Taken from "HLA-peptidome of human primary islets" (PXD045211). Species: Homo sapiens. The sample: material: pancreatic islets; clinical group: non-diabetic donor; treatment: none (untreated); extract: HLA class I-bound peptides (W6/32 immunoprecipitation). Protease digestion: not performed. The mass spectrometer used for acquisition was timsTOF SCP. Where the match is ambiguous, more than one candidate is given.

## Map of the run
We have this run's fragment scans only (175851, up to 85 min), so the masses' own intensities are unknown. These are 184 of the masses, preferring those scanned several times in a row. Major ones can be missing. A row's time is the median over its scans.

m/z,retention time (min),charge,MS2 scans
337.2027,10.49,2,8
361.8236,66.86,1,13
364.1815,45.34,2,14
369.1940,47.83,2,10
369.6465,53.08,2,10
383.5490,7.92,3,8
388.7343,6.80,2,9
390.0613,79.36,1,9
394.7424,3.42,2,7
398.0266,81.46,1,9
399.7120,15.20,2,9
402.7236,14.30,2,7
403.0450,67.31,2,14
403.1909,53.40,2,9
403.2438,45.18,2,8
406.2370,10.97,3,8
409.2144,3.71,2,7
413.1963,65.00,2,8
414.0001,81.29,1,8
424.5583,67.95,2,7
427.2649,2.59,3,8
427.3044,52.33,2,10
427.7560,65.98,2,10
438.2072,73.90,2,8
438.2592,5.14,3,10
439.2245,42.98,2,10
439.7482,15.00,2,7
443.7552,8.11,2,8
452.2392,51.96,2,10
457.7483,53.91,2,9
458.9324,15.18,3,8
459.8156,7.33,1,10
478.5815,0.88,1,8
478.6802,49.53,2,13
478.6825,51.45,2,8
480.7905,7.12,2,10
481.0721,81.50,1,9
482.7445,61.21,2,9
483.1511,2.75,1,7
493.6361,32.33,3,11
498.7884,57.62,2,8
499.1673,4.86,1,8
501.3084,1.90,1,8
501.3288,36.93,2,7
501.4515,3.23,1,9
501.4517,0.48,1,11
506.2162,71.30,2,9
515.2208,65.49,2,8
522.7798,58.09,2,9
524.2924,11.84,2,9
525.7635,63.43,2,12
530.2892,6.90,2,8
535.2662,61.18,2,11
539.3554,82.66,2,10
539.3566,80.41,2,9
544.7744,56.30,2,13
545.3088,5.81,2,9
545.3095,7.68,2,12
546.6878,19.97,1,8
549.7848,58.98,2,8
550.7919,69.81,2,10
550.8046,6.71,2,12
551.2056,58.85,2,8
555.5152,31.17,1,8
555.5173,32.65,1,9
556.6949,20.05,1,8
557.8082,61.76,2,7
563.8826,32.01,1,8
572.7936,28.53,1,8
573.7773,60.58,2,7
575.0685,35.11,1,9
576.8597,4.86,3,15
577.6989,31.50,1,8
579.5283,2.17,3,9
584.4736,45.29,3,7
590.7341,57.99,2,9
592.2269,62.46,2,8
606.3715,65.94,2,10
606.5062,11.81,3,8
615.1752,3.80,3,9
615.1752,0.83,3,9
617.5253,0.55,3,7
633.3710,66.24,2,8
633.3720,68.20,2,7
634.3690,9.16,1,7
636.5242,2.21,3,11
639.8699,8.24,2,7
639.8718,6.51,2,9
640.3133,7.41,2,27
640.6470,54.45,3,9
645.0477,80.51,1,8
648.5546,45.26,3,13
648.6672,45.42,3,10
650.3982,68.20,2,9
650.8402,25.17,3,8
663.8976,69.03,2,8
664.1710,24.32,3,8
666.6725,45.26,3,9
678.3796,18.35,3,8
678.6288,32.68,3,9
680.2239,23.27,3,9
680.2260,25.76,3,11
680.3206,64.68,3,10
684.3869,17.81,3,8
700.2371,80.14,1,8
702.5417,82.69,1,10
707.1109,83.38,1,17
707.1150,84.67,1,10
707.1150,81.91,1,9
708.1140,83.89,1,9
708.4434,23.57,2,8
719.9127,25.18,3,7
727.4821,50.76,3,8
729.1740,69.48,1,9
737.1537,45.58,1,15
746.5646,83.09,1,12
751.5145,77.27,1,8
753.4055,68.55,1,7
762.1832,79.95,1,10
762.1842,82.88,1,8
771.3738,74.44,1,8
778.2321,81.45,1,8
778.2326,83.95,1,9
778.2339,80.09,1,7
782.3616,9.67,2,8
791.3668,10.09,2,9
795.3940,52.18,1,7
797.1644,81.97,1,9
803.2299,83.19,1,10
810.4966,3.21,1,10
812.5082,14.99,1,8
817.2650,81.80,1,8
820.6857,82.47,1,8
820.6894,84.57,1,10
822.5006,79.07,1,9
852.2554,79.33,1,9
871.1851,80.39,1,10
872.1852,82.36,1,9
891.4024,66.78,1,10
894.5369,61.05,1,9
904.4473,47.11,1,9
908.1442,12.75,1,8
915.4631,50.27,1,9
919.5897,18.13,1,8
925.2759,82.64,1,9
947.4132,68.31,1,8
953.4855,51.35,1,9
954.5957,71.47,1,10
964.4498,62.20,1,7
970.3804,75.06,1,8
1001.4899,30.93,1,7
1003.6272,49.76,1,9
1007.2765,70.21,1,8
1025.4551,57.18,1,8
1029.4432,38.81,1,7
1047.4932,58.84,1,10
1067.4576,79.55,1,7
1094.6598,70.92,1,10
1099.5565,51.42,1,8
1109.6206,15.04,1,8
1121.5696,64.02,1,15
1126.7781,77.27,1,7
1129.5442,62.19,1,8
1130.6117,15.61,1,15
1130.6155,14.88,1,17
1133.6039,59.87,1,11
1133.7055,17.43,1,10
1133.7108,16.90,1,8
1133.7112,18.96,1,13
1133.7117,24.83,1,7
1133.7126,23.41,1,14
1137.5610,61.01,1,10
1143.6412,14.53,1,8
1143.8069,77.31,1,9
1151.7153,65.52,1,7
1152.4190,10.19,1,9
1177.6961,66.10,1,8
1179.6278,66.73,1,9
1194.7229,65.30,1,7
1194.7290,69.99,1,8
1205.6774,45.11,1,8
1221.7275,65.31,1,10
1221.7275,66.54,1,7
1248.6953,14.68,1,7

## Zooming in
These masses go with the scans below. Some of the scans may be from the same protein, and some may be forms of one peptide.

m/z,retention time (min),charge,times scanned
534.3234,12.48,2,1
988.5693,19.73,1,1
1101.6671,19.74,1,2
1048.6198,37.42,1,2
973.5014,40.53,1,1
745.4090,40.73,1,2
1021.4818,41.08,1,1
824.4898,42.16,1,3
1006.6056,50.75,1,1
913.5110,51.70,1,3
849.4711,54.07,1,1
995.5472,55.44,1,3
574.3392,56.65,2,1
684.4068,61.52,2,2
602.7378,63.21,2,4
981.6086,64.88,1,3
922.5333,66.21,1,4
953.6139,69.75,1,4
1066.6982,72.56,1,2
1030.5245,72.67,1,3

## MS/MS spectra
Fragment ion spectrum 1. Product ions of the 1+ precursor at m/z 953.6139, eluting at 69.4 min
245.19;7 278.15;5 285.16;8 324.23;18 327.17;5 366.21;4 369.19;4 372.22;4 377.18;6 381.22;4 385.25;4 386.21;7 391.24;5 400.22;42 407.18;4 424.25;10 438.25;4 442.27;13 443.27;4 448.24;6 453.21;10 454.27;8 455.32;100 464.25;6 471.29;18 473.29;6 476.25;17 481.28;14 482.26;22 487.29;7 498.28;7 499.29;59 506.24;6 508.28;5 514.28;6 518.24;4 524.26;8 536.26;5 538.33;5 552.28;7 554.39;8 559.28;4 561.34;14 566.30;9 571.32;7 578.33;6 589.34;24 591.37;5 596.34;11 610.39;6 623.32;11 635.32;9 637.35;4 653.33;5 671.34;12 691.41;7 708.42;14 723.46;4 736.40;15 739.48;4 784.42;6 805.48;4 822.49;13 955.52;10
Fragment assignments:
y2+ +LI: 245.19
y4+ +PI: 455.32
y5+ +V: 554.39
y7+ +AN: 739.48
b4+: 400.22
b5+ +V: 499.29
b6+ +P: 596.34
b5-H2O+: 481.28
b5-NH3+: 482.26
b6-H2O+: 578.33
b7-H2O+: 691.41
b8-NH3+: 805.48
a4+: 372.22
a5+: 471.29
internal ANV: 285.16
internal PIL: 324.23
internal NVPI: 424.25
Candidates, best first:
  TIANVPILI | high

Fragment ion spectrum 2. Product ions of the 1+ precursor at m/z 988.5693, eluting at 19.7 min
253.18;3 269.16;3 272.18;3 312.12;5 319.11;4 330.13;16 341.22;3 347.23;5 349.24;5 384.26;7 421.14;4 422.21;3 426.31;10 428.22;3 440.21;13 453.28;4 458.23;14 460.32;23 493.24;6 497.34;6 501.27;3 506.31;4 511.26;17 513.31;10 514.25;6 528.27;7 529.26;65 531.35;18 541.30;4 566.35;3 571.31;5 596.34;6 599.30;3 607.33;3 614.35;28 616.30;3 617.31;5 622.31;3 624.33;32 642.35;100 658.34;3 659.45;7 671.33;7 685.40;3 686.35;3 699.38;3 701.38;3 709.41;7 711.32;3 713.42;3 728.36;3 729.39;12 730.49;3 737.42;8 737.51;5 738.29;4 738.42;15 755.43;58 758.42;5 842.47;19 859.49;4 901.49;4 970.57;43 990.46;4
Fragment assignments:
y3+ +ISK: 347.23
y4+ +I: 460.32
y5+ +A: 531.35
y6+ +K: 659.45
y7+ +A: 730.49
b3+ +EEA: 330.13
b4+ +K: 458.23
b5+ +A: 529.26
b6+ +I: 642.35
b7+ +I: 755.43
b8+ +S: 842.47
b4-H2O+: 440.21
b5-H2O+: 511.26
b6-H2O+: 624.33
b7-H2O+: 737.42
a5+: 501.27
a6+: 614.35
precursor-H2O+: 970.57
internal AKAI: 384.26
internal KAII: 426.31
Candidates, best first:
  EEAKAIISK | high

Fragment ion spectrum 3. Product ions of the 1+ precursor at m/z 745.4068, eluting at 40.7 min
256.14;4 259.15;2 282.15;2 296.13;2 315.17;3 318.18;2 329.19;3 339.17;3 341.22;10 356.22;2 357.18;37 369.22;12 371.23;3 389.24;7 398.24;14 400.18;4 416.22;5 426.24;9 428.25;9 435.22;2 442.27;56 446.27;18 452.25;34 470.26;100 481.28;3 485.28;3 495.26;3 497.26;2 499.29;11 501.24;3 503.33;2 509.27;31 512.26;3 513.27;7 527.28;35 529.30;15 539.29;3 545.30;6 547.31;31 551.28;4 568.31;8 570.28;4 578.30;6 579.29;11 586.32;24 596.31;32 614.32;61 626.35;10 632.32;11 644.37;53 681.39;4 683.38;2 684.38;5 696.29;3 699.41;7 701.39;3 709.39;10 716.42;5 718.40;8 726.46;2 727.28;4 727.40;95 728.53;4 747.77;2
Fragment assignments:
y4+: 389.24
y5+ +G: 446.27
y6+ +T: 547.31
y7+ +P: 644.37
b4+: 357.18
b5+ +L: 470.26
b6+ +G: 527.28
b7+ +S: 614.32
y4-H2O+: 371.23
y5-H2O+: 428.25
y6-H2O+: 529.30
y7-H2O+: 626.35
b4-H2O+: 339.17
b5-H2O+: 452.25
b6-H2O+: 509.27
b7-H2O+: 596.31
a4+: 329.19
a5+: 442.27
a6+: 499.29
a7+: 586.32
precursor-H2O+: 727.40
internal PTG: 256.14
internal GLGS: 315.17
internal PTGL: 369.22
internal PTGLG: 426.24
internal PTGLGS: 513.27
Candidates, best first:
  TPTGLGSL | high

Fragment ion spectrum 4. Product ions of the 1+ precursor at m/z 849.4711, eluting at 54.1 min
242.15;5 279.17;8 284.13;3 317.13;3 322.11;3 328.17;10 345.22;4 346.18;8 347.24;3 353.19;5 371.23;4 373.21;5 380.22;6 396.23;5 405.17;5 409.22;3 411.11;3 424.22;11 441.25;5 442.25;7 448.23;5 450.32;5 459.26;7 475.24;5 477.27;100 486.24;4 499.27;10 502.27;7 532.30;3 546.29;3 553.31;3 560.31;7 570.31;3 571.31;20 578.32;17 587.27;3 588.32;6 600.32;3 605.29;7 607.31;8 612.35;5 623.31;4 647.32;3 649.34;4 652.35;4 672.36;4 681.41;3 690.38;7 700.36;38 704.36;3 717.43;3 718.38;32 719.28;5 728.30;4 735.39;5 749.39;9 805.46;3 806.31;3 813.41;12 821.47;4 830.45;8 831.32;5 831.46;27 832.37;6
Fragment assignments:
y2+ +FL: 279.17
y3+ +T: 380.22
y4+ +P: 477.27
y5+ +T: 578.32
b4+: 373.21
b6+ +PT: 571.31
b7+ +F: 718.38
y4-H2O+: 459.26
y5-H2O+: 560.31
b7-H2O+: 700.36
a4+: 345.22
a7+: 690.38
precursor-H2O+: 831.46
internal PTF-H2O: 328.17
internal PTF: 346.18
Candidates, best first:
  ISATPTFL | high

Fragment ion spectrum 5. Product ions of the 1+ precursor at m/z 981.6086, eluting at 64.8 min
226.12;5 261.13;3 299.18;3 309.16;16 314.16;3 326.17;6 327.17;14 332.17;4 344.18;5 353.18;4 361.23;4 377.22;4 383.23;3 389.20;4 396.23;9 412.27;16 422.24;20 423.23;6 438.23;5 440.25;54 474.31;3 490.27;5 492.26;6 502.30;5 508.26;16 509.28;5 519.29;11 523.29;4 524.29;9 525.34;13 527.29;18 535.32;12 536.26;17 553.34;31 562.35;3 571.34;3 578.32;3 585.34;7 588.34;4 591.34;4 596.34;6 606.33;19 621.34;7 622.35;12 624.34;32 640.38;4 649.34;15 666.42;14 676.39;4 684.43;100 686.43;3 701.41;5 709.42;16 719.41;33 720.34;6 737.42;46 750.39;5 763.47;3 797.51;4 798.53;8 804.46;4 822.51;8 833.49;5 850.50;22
Fragment assignments:
y6+: 684.43
y7+ +L: 797.51
b5+: 523.29
b6+ +T: 624.34
b7+ +I: 737.42
b8+ +L: 850.50
y6-H2O+: 666.42
b4-H2O+: 377.22
b6-H2O+: 606.33
b7-H2O+: 719.41
b8-NH3+: 833.49
a6+: 596.34
a7+: 709.42
a8+: 822.51
internal PQT-H2O: 309.16
internal PQT: 327.17
internal LPQT: 440.25
internal PQTIL: 553.34
Candidates, best first:
  SPLPQTILL | fairly high

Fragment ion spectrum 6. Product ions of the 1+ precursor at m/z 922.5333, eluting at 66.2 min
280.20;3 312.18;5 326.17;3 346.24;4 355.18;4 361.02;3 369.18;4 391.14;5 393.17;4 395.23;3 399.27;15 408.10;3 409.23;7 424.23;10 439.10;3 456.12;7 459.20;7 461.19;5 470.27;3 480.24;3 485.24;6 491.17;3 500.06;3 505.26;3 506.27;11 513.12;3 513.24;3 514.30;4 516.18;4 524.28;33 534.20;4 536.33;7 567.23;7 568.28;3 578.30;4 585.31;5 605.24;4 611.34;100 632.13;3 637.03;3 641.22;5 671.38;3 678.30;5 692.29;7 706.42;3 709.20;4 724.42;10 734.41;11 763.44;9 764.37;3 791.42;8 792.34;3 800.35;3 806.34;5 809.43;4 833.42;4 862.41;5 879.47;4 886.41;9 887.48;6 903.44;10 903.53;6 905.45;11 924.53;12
Fragment assignments:
y4+: 399.27
y5+ +D: 514.30
y6+ +P: 611.34
y7+ +L: 724.42
b3+ +TPL: 312.18
b4+ +P: 409.23
b5+ +D: 524.28
b7+ +PL: 734.41
b8+ +G: 791.42
y7-H2O+: 706.42
b5-H2O+: 506.27
a8+: 763.44
internal LPD: 326.17
internal PDPLG: 480.24
Candidates, best first:
  TPLPDPLGL | high

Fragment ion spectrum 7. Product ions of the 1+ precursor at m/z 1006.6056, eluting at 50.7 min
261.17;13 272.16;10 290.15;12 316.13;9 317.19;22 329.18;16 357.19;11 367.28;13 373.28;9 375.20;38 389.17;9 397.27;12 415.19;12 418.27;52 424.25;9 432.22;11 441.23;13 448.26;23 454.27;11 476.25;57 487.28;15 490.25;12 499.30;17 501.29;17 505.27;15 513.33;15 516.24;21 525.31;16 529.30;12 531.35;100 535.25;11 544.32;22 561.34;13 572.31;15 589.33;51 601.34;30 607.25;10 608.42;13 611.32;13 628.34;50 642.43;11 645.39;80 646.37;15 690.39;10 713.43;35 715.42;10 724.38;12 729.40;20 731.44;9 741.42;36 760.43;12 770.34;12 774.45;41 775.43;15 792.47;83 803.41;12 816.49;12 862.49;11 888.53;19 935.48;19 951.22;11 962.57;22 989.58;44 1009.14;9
Fragment assignments:
y4+: 418.27
y5+ +L: 531.35
y6+ +N: 645.39
y7+ +F: 792.47
b4+: 476.25
b5+ +L: 589.33
b6+ +G: 646.37
y5-H2O+: 513.33
y7-H2O+: 774.45
y7-NH3+: 775.43
y8-NH3+: 888.53
b5-NH3+: 572.31
b6-H2O+: 628.34
b7-H2O+: 741.42
a4+: 448.26
a5+: 561.34
precursor-NH3+: 989.58
internal GLT: 272.16
internal LFN: 375.20
internal FNLG: 432.22
Candidates, best first:
  TLFNLGLTK | high

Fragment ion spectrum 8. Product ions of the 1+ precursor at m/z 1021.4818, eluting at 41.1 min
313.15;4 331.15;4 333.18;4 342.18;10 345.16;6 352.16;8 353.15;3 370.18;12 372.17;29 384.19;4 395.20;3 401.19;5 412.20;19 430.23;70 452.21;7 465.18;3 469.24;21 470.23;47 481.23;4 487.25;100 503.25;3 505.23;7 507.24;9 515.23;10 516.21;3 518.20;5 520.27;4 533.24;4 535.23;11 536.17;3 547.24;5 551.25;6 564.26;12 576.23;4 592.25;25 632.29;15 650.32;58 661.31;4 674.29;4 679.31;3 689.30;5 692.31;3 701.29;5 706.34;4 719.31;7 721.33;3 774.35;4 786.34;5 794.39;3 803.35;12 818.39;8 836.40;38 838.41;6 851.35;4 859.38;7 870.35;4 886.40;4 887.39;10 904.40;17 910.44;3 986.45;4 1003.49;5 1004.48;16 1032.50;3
Fragment assignments:
y3+ +NTV: 333.18
y4+ +P: 430.23
y5+ +G: 487.25
y6+ +Y: 650.32
y7+ +W: 836.40
b3+ +GQW: 372.17
b4+ +Y: 535.23
b5+ +G: 592.25
b6+ +P: 689.30
b7+ +N: 803.35
b8+ +T: 904.40
y5-H2O+: 469.24
y5-NH3+: 470.23
y7-H2O+: 818.39
b4-NH3+: 518.20
a4+: 507.24
a5+: 564.26
a6+: 661.31
internal PNT: 313.15
internal GPNT: 370.18
Candidates, best first:
  GQWYGPNTV | high

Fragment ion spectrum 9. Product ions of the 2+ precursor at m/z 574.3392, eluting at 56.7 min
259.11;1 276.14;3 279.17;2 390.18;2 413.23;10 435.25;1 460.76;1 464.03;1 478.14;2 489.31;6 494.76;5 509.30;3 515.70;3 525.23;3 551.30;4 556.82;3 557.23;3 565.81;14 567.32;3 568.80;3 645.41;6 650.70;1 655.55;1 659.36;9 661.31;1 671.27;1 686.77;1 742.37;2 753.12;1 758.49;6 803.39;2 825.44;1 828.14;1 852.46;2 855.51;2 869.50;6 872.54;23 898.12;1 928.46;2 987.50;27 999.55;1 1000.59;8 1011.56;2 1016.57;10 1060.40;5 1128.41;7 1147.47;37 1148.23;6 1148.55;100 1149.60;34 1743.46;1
Fragment assignments:
y2+ +FI: 279.17
y4+ +PL: 489.31
y5+ +R: 645.41
y6+ +I: 758.49
y7+ +N: 872.54
y8+ +Q: 1000.59
b2+ +FQ: 276.14
b3+ +N: 390.18
b5+ +IR: 659.36
b7+ +PL: 869.50
b7++: 435.25
b8+ +F: 1016.57
y7-NH3+: 855.51
b2-NH3+: 259.11
b7-NH3+: 852.46
b8-NH3+: 999.55
precursor-NH3++: 565.81
Candidates, best first:
  FQNIRPLFI | high

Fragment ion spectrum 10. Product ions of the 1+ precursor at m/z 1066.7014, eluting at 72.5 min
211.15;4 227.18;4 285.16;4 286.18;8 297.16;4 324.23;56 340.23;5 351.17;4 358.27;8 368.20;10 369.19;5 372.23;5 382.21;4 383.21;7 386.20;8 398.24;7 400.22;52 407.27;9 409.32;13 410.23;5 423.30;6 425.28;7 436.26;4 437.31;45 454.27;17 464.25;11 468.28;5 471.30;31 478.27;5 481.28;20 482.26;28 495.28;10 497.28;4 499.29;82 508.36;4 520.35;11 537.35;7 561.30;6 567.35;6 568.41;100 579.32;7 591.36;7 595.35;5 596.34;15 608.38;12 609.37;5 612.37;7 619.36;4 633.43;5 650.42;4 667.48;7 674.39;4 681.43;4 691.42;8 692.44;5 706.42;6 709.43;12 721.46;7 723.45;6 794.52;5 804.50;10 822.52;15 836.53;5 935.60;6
Against scan 1, the neutral mass is about 113.09 Da heavier. Shared peaks include that scan's b4+, b5+ and b6+. Shifted by that mass: scan 1's y2+ to 358.27 (y3+ here), y4+ to 568.41 (y5+ here), y5+ to 667.48 (y6+ here).
Fragment assignments:
y3+ +LIL: 358.27
y5+ +PI: 568.41
y6+ +V: 667.48
b3+ +TIA: 286.18
b4+ +N: 400.22
b5+ +V: 499.29
b6+ +P: 596.34
b7+ +I: 709.43
b8+ +L: 822.52
b9+ +I: 935.60
y2-H2O+: 227.18
b5-H2O+: 481.28
b5-NH3+: 482.26
b6-NH3+: 579.32
b7-H2O+: 691.42
b8-H2O+: 804.50
a4+: 372.23
a5+: 471.30
a7+: 681.43
a8+: 794.52
internal PI: 211.15
internal ANV: 285.16
internal PIL: 324.23
internal ANVP: 382.21
internal IANV: 398.24
internal VPIL: 423.30
internal PILI: 437.31
Candidates, best first:
  TIANVPILIL | high

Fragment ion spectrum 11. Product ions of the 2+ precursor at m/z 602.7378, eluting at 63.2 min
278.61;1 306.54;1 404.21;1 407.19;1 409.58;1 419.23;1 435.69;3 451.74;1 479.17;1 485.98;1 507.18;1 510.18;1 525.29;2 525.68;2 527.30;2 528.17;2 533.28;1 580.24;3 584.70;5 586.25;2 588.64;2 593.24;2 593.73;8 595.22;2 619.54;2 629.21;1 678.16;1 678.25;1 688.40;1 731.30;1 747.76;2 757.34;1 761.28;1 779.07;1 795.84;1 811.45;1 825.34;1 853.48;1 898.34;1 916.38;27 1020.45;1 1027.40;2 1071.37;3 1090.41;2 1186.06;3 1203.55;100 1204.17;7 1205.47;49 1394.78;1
Fragment assignments: nothing assigned
Candidates, best first: no peptide assigned

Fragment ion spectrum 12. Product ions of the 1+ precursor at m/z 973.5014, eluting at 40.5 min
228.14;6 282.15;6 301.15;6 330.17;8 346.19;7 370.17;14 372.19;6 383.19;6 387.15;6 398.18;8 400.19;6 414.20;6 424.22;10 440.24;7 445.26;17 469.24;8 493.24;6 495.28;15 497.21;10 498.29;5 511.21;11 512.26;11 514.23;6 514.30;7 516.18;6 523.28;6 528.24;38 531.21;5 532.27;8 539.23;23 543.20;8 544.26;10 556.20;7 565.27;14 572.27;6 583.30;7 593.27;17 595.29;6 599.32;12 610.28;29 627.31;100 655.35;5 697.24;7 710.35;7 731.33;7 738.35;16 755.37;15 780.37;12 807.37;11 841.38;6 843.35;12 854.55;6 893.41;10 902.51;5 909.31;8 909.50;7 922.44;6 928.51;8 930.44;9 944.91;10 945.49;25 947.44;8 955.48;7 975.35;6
Fragment assignments:
b2+ +NL: 228.14
b4+ +AD: 414.20
b5+ +N: 528.24
b6+ +V: 627.31
b7+ +Q: 755.37
b5-NH3+: 511.21
b6-NH3+: 610.28
b7-NH3+: 738.35
a6+: 599.32
precursor-H2O+: 955.48
internal ADNV: 400.19
Candidates, best first:
  NLADNVQSI | high

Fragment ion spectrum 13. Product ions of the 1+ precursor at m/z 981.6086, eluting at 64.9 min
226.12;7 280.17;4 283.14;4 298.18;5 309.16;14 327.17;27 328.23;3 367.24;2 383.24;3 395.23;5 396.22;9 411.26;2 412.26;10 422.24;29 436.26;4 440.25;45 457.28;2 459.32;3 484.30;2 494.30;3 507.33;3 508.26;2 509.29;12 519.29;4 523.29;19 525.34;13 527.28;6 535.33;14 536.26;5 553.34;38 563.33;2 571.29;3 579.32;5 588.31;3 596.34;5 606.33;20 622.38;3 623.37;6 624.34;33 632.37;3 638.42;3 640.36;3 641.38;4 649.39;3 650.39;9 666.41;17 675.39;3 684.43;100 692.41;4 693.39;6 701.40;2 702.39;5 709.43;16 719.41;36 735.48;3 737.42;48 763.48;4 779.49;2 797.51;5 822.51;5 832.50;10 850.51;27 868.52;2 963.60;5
Same precursor as scan 5 and at about the same time. Shared peaks include scan 5's b5+, b6+, b7+, b8+, y6+ and y7+.
Fragment assignments:
y4+: 459.32
y6+ +PQ: 684.43
y7+ +L: 797.51
b3+ +SPL: 298.18
b4+ +P: 395.23
b5+ +Q: 523.29
b6+ +T: 624.34
b7+ +I: 737.42
b8+ +L: 850.51
b6-H2O+: 606.33
b7-H2O+: 719.41
b8-H2O+: 832.50
a4+: 367.24
a6+: 596.34
a7+: 709.43
a8+: 822.51
precursor-H2O+: 963.60
internal PQ: 226.12
internal PQT-H2O: 309.16
internal PQT: 327.17
internal TIL: 328.23
internal PLPQ: 436.26
internal LPQT: 440.25
internal PQTIL: 553.34
internal PLPQTI: 650.39
Candidates, best first:
  SPLPQTILL | high

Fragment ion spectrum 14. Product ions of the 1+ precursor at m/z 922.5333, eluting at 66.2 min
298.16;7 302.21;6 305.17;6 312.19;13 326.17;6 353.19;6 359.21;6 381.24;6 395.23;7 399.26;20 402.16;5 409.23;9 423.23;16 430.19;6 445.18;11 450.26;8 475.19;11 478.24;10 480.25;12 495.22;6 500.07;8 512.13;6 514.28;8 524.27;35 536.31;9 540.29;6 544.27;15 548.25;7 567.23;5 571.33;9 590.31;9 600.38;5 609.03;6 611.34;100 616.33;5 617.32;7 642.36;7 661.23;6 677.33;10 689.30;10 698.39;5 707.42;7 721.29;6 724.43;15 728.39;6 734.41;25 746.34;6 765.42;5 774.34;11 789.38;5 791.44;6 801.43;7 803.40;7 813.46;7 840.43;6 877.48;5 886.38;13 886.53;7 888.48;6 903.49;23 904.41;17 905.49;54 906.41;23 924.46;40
Same precursor as scan 6 and at about the same time. The peaks in common include that scan's b5+, b7+, b8+, y4+, y5+, y6+ and y7+.
Fragment assignments:
y3+ +LGL: 302.21
y4+ +P: 399.26
y5+ +D: 514.28
y6+ +P: 611.34
y7+ +L: 724.43
b3+ +TPL: 312.19
b5+ +PD: 524.27
b7+ +PL: 734.41
b8+ +G: 791.44
y4-H2O+: 381.24
precursor-NH3+: 905.49
internal LPD: 326.17
internal PLPD: 423.23
internal PDPLG: 480.25
Candidates, best first:
  TPLPDPLGL | high

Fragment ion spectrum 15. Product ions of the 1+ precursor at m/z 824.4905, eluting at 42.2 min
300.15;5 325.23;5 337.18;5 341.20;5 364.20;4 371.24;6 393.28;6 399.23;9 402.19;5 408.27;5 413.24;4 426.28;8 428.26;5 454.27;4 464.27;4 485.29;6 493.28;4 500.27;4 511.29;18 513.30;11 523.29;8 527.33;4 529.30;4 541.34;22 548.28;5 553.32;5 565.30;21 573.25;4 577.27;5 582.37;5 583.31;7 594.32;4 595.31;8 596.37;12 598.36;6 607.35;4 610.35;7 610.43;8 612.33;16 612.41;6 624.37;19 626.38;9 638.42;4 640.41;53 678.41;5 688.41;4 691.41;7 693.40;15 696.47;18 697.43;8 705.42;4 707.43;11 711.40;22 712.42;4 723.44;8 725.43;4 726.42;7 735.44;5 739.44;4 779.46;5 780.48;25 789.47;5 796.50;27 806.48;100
Fragment assignments:
y4+: 371.24
y5+ +G: 428.26
y6+ +L: 541.34
y7+ +V: 640.41
b5+: 454.27
b6+ +V: 553.32
b7+ +G: 610.35
b8+ +P: 707.43
a5+: 426.28
a7+: 582.37
precursor-H2O+: 806.48
Candidates, best first:
  PSVLGVGPV | high

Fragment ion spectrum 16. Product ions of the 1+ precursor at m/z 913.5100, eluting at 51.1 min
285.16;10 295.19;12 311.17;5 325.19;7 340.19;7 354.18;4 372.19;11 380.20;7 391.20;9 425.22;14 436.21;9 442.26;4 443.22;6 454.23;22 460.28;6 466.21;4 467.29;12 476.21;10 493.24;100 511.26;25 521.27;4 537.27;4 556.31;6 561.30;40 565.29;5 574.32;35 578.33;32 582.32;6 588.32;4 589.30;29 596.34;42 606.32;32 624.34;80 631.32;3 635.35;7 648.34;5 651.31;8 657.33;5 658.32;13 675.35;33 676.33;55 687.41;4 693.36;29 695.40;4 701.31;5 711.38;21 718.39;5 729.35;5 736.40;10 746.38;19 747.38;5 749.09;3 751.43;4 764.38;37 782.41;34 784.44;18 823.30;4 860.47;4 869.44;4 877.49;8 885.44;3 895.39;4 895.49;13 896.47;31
Fragment assignments:
y5+: 460.28
y6+ +N: 574.32
y7+ +I: 687.41
y8+ +P: 784.44
b3+ +EPI: 340.19
b4+ +N: 454.23
b5+ +G: 511.26
b6+ +L: 624.34
b7+ +S: 711.38
b8+ +A: 782.41
y5-H2O+: 442.26
y6-H2O+: 556.31
b4-H2O+: 436.21
b5-H2O+: 493.24
b6-H2O+: 606.32
b7-H2O+: 693.36
b8-H2O+: 764.38
a6+: 596.34
precursor-H2O+: 895.49
precursor-NH3+: 896.47
internal ING: 285.16
internal PIN: 325.19
internal NGLS: 372.19
internal PINGLS: 582.32
Candidates, best first:
  EPINGLSAL | high

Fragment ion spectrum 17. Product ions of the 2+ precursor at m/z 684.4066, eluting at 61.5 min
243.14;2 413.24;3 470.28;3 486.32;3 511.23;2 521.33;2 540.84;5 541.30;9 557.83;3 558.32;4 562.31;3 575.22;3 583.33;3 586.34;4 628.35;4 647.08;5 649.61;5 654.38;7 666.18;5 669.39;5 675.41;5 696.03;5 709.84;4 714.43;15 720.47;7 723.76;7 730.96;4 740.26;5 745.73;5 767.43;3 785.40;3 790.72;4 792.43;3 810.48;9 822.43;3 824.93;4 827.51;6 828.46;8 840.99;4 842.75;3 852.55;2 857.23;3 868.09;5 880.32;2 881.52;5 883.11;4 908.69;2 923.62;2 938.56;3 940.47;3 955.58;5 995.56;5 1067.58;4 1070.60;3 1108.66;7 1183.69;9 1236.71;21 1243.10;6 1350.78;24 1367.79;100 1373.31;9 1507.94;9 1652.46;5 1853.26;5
Fragment assignments:
y5+: 558.32
y6+ +R: 714.43
y7+ +I: 827.51
y8+ +Q: 955.58
y9+ +D: 1070.60
y10+ +L: 1183.69
b4+: 413.24
b5+ +Q: 541.30
b6+ +I: 654.38
b7+ +R: 810.48
b8+ +Q: 938.56
b9+ +G: 995.56
b10+ +I: 1108.66
b11+ +Q: 1236.71
y2-NH3+: 243.14
y10-H2O++: 583.33
precursor-H2O++: 675.41
precursor+: 1367.79
Candidates, best first:
  ALLDQIRQGIQL | high

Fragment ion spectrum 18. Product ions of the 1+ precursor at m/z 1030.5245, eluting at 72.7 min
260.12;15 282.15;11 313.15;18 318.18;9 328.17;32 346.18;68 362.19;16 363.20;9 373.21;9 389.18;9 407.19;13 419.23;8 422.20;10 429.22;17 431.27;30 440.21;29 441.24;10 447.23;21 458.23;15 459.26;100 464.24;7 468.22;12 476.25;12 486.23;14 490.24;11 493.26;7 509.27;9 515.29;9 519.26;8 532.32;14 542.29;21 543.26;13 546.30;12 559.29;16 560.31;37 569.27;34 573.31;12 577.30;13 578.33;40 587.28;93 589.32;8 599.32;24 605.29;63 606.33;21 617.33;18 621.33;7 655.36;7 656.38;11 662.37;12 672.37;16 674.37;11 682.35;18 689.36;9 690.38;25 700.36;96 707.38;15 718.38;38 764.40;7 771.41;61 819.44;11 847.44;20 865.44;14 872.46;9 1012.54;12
Fragment assignments:
y2+ +FF: 313.15
y4+ +FL: 573.31
y6+ +PT: 771.41
y7+ +T: 872.46
b3+ +SAT: 260.12
b5+ +PT: 458.23
b6+ +F: 605.29
b7+ +L: 718.38
b8+ +F: 865.44
b5-H2O+: 440.21
b6-H2O+: 587.28
b7-H2O+: 700.36
b8-H2O+: 847.44
a6+: 577.30
a7+: 690.38
internal PTF-H2O: 328.17
internal PTF: 346.18
internal TPTF: 447.23
internal PTFL: 459.26
internal TFLF: 509.27
internal PTFLF: 606.33
Candidates, best first:
  SATPTFLFF | high

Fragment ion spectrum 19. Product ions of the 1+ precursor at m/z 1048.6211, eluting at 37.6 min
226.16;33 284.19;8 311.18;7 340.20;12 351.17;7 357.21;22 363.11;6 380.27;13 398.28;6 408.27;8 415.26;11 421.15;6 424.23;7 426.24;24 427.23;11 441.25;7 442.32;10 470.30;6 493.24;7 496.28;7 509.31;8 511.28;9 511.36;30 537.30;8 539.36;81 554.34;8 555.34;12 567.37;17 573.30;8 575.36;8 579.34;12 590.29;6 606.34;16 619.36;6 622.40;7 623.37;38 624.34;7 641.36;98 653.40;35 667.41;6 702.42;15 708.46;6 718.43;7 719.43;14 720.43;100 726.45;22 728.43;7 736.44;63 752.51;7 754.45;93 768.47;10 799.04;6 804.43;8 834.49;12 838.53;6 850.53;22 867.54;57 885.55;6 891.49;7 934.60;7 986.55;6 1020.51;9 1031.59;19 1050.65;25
Fragment assignments:
y5+: 623.37
y6+ +P: 720.43
y7+ +N: 834.49
b4+: 426.24
b5+ +K: 554.34
b6+ +S: 641.36
b7+ +L: 754.45
b8+ +L: 867.54
y5-NH3+: 606.34
y6-H2O+: 702.42
b5-NH3+: 537.30
b6-NH3+: 624.34
b7-H2O+: 736.44
b8-NH3+: 850.53
a7+: 726.45
precursor-NH3+: 1031.59
internal PK: 226.16
internal NPK: 340.20
internal NPKS: 427.23
internal TNPK: 441.25
internal PKSLL: 539.36
Candidates, best first:
  ITNPKSLLY | high

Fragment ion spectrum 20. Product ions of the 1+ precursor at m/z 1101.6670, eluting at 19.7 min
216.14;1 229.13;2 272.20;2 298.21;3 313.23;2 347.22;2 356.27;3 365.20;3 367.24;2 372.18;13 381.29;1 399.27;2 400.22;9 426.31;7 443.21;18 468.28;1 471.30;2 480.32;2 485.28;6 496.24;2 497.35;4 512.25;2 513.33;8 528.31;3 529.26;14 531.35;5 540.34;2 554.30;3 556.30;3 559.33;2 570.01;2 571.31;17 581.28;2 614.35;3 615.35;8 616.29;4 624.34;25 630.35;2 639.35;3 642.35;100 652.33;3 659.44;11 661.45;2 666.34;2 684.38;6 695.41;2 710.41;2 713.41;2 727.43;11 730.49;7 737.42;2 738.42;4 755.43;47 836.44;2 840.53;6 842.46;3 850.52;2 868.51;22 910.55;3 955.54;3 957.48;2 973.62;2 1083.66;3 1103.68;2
Relative to scan 2, this peptide measures about 113.10 Da heavier. Shared peaks include scan 2's y5+, y6+ and y7+. Shifted by that mass: scan 2's b4+ to 571.31 (b5+ here), b5+ to 642.35 (b6+ here), b6+ to 755.43 (b7+ here), b7+ to 868.51 (b8+ here), b8+ to 955.54 (b9+ here).
Fragment assignments:
y3+ +ISK: 347.22
y5+ +AI: 531.35
y6+ +K: 659.44
y7+ +A: 730.49
b3+ +IEE: 372.18
b4+ +A: 443.21
b5+ +K: 571.31
b6+ +A: 642.35
b7+ +I: 755.43
b8+ +I: 868.51
b9+ +S: 955.54
y2-H2O+: 216.14
y5-H2O+: 513.33
b6-H2O+: 624.34
b7-H2O+: 737.42
b7-NH3+: 738.42
b8-H2O+: 850.52
a6+: 614.35
a7+: 727.43
a8+: 840.53
precursor-H2O+: 1083.66
internal AII: 298.21
internal KAI: 313.23
internal EAKA: 400.22
internal KAII: 426.31
Candidates, best first:
  IEEAKAIISK | high

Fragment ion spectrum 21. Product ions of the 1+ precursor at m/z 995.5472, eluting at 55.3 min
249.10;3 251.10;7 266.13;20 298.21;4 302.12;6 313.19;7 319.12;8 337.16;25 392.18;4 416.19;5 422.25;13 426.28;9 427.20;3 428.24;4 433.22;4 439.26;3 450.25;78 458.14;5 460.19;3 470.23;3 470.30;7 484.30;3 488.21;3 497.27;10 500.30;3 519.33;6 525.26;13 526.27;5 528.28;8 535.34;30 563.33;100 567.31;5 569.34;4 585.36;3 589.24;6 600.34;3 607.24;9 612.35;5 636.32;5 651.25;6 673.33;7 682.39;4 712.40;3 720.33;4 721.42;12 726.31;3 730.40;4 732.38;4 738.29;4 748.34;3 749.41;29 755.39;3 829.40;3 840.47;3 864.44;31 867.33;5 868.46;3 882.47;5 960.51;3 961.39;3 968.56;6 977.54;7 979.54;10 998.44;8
Fragment assignments:
y3+ +WDI: 433.22
y6+ +ALI: 730.40
b2+ +HQ: 266.13
b3+ +A: 337.16
b4+ +L: 450.25
b5+ +I: 563.33
b6+ +W: 749.41
b7+ +D: 864.44
y4-H2O+: 528.28
y6-H2O+: 712.40
y7-H2O+: 840.47
b6-NH3+: 732.38
a4+: 422.25
a5+: 535.34
a6+: 721.42
precursor-H2O+: 977.54
internal ALI: 298.21
internal WD: 302.12
internal QAL: 313.19
internal QALI: 426.28
internal ALIW: 484.30
Candidates, best first:
  HQALIWDI | high

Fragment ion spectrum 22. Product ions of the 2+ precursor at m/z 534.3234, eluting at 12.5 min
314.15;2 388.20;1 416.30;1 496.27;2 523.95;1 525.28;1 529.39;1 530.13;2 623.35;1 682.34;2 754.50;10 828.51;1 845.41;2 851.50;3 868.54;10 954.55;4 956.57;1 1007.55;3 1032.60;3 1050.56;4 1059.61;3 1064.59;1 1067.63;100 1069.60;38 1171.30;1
Fragment assignments:
y3+ +KRI: 416.30
y4+ +I: 529.39
y6+ +PQ: 754.50
y7+ +N: 868.54
b3+ +AQN: 314.15
precursor+: 1067.63
Candidates, best first:
  AQNPQIKRI | fairly high

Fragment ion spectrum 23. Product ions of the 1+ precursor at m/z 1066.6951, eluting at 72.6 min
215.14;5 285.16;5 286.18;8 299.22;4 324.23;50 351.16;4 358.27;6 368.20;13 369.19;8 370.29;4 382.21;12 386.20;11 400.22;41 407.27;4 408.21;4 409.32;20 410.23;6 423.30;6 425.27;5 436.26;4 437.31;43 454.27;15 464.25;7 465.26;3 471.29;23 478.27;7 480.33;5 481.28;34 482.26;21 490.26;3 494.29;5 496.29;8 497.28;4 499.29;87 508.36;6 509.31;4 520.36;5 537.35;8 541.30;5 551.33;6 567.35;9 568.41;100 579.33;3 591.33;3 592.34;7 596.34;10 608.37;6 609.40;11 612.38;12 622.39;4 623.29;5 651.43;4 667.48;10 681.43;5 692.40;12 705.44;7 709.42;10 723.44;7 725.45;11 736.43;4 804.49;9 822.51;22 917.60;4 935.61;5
Same precursor as scan 10 and at about the same time. The peaks in common include scan 10's b4+, b5+, b6+, b7+, b8+, y3+, y5+ and y6+.
Fragment assignments:
y3+ +LIL: 358.27
y5+ +PI: 568.41
y6+ +V: 667.48
b2+ +TI: 215.14
b3+ +A: 286.18
b4+ +N: 400.22
b5+ +V: 499.29
b6+ +P: 596.34
b7+ +I: 709.42
b8+ +L: 822.51
b5-H2O+: 481.28
b5-NH3+: 482.26
b7-NH3+: 692.40
b8-H2O+: 804.49
a5+: 471.29
a7+: 681.43
internal ANV: 285.16
internal PIL: 324.23
internal ANVP: 382.21
internal VPIL: 423.30
internal PILI: 437.31
Candidates, best first:
  TIANVPILIL | high

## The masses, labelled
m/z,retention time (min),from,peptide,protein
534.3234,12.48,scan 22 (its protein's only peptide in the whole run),AQNPQIKRI,SNAP23 (rests on one peptide)
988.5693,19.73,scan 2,EEAKAIISK,CFAP298
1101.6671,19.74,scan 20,IEEAKAIISK,CFAP298
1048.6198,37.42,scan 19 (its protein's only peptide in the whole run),ITNPKSLLY,TMEM62 (rests on one peptide)
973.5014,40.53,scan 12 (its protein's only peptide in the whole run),NLADNVQSI,CEBPG (rests on one peptide)
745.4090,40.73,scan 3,TPTGLGSL,KANK2
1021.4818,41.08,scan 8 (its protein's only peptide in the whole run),GQWYGPNTV,ATG4B (rests on one peptide)
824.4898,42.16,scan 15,PSVLGVGPV,WASL
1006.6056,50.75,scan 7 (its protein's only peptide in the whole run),TLFNLGLTK,CCDC138 (rests on one peptide)
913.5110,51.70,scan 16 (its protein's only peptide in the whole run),EPINGLSAL,ANKEF1 (rests on one peptide)
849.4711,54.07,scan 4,ISATPTFL,TXNL1
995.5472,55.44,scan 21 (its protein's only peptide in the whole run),HQALIWDI,DCAF7 (rests on one peptide)
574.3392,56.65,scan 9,FQNIRPLFI,GTPBP4
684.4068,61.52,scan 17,ALLDQIRQGIQL,WASL (or a close relative)
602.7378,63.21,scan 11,no label,-
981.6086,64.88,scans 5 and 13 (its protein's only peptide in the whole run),SPLPQTILL,ELOVL7 (rests on one peptide)
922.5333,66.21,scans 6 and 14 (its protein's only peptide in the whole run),TPLPDPLGL,ZNF341 (rests on one peptide)
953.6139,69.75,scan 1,TIANVPILI,SAR1B
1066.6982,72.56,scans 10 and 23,TIANVPILIL,SAR1B
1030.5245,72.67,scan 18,SATPTFLFF,TXNL1

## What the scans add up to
- Scans 1, 10 and 23: 2 peptides of Small COPII coat GTPase SAR1B (SAR1B, Q9Y6B6). These scans cover residues 123-132 of its 198 residues.
- Scans 2 and 20: 2 peptides of Cilia- and flagella-associated protein 298 (CFAP298, P57076). These scans cover residues 116-125 of its 290 residues.
- Scans 4 and 18: 2 peptides of Thioredoxin-like protein 1 (TXNL1, O43396). These scans cover residues 73-82 of its 289 residues.
- Scans 15 and 17: 2 peptides of Actin nucleation-promoting factor WASL (WASL, O00401). These scans cover residues 363-371 and 436-447 of its 505 residues. 1 of the peptides could also come from a close relative.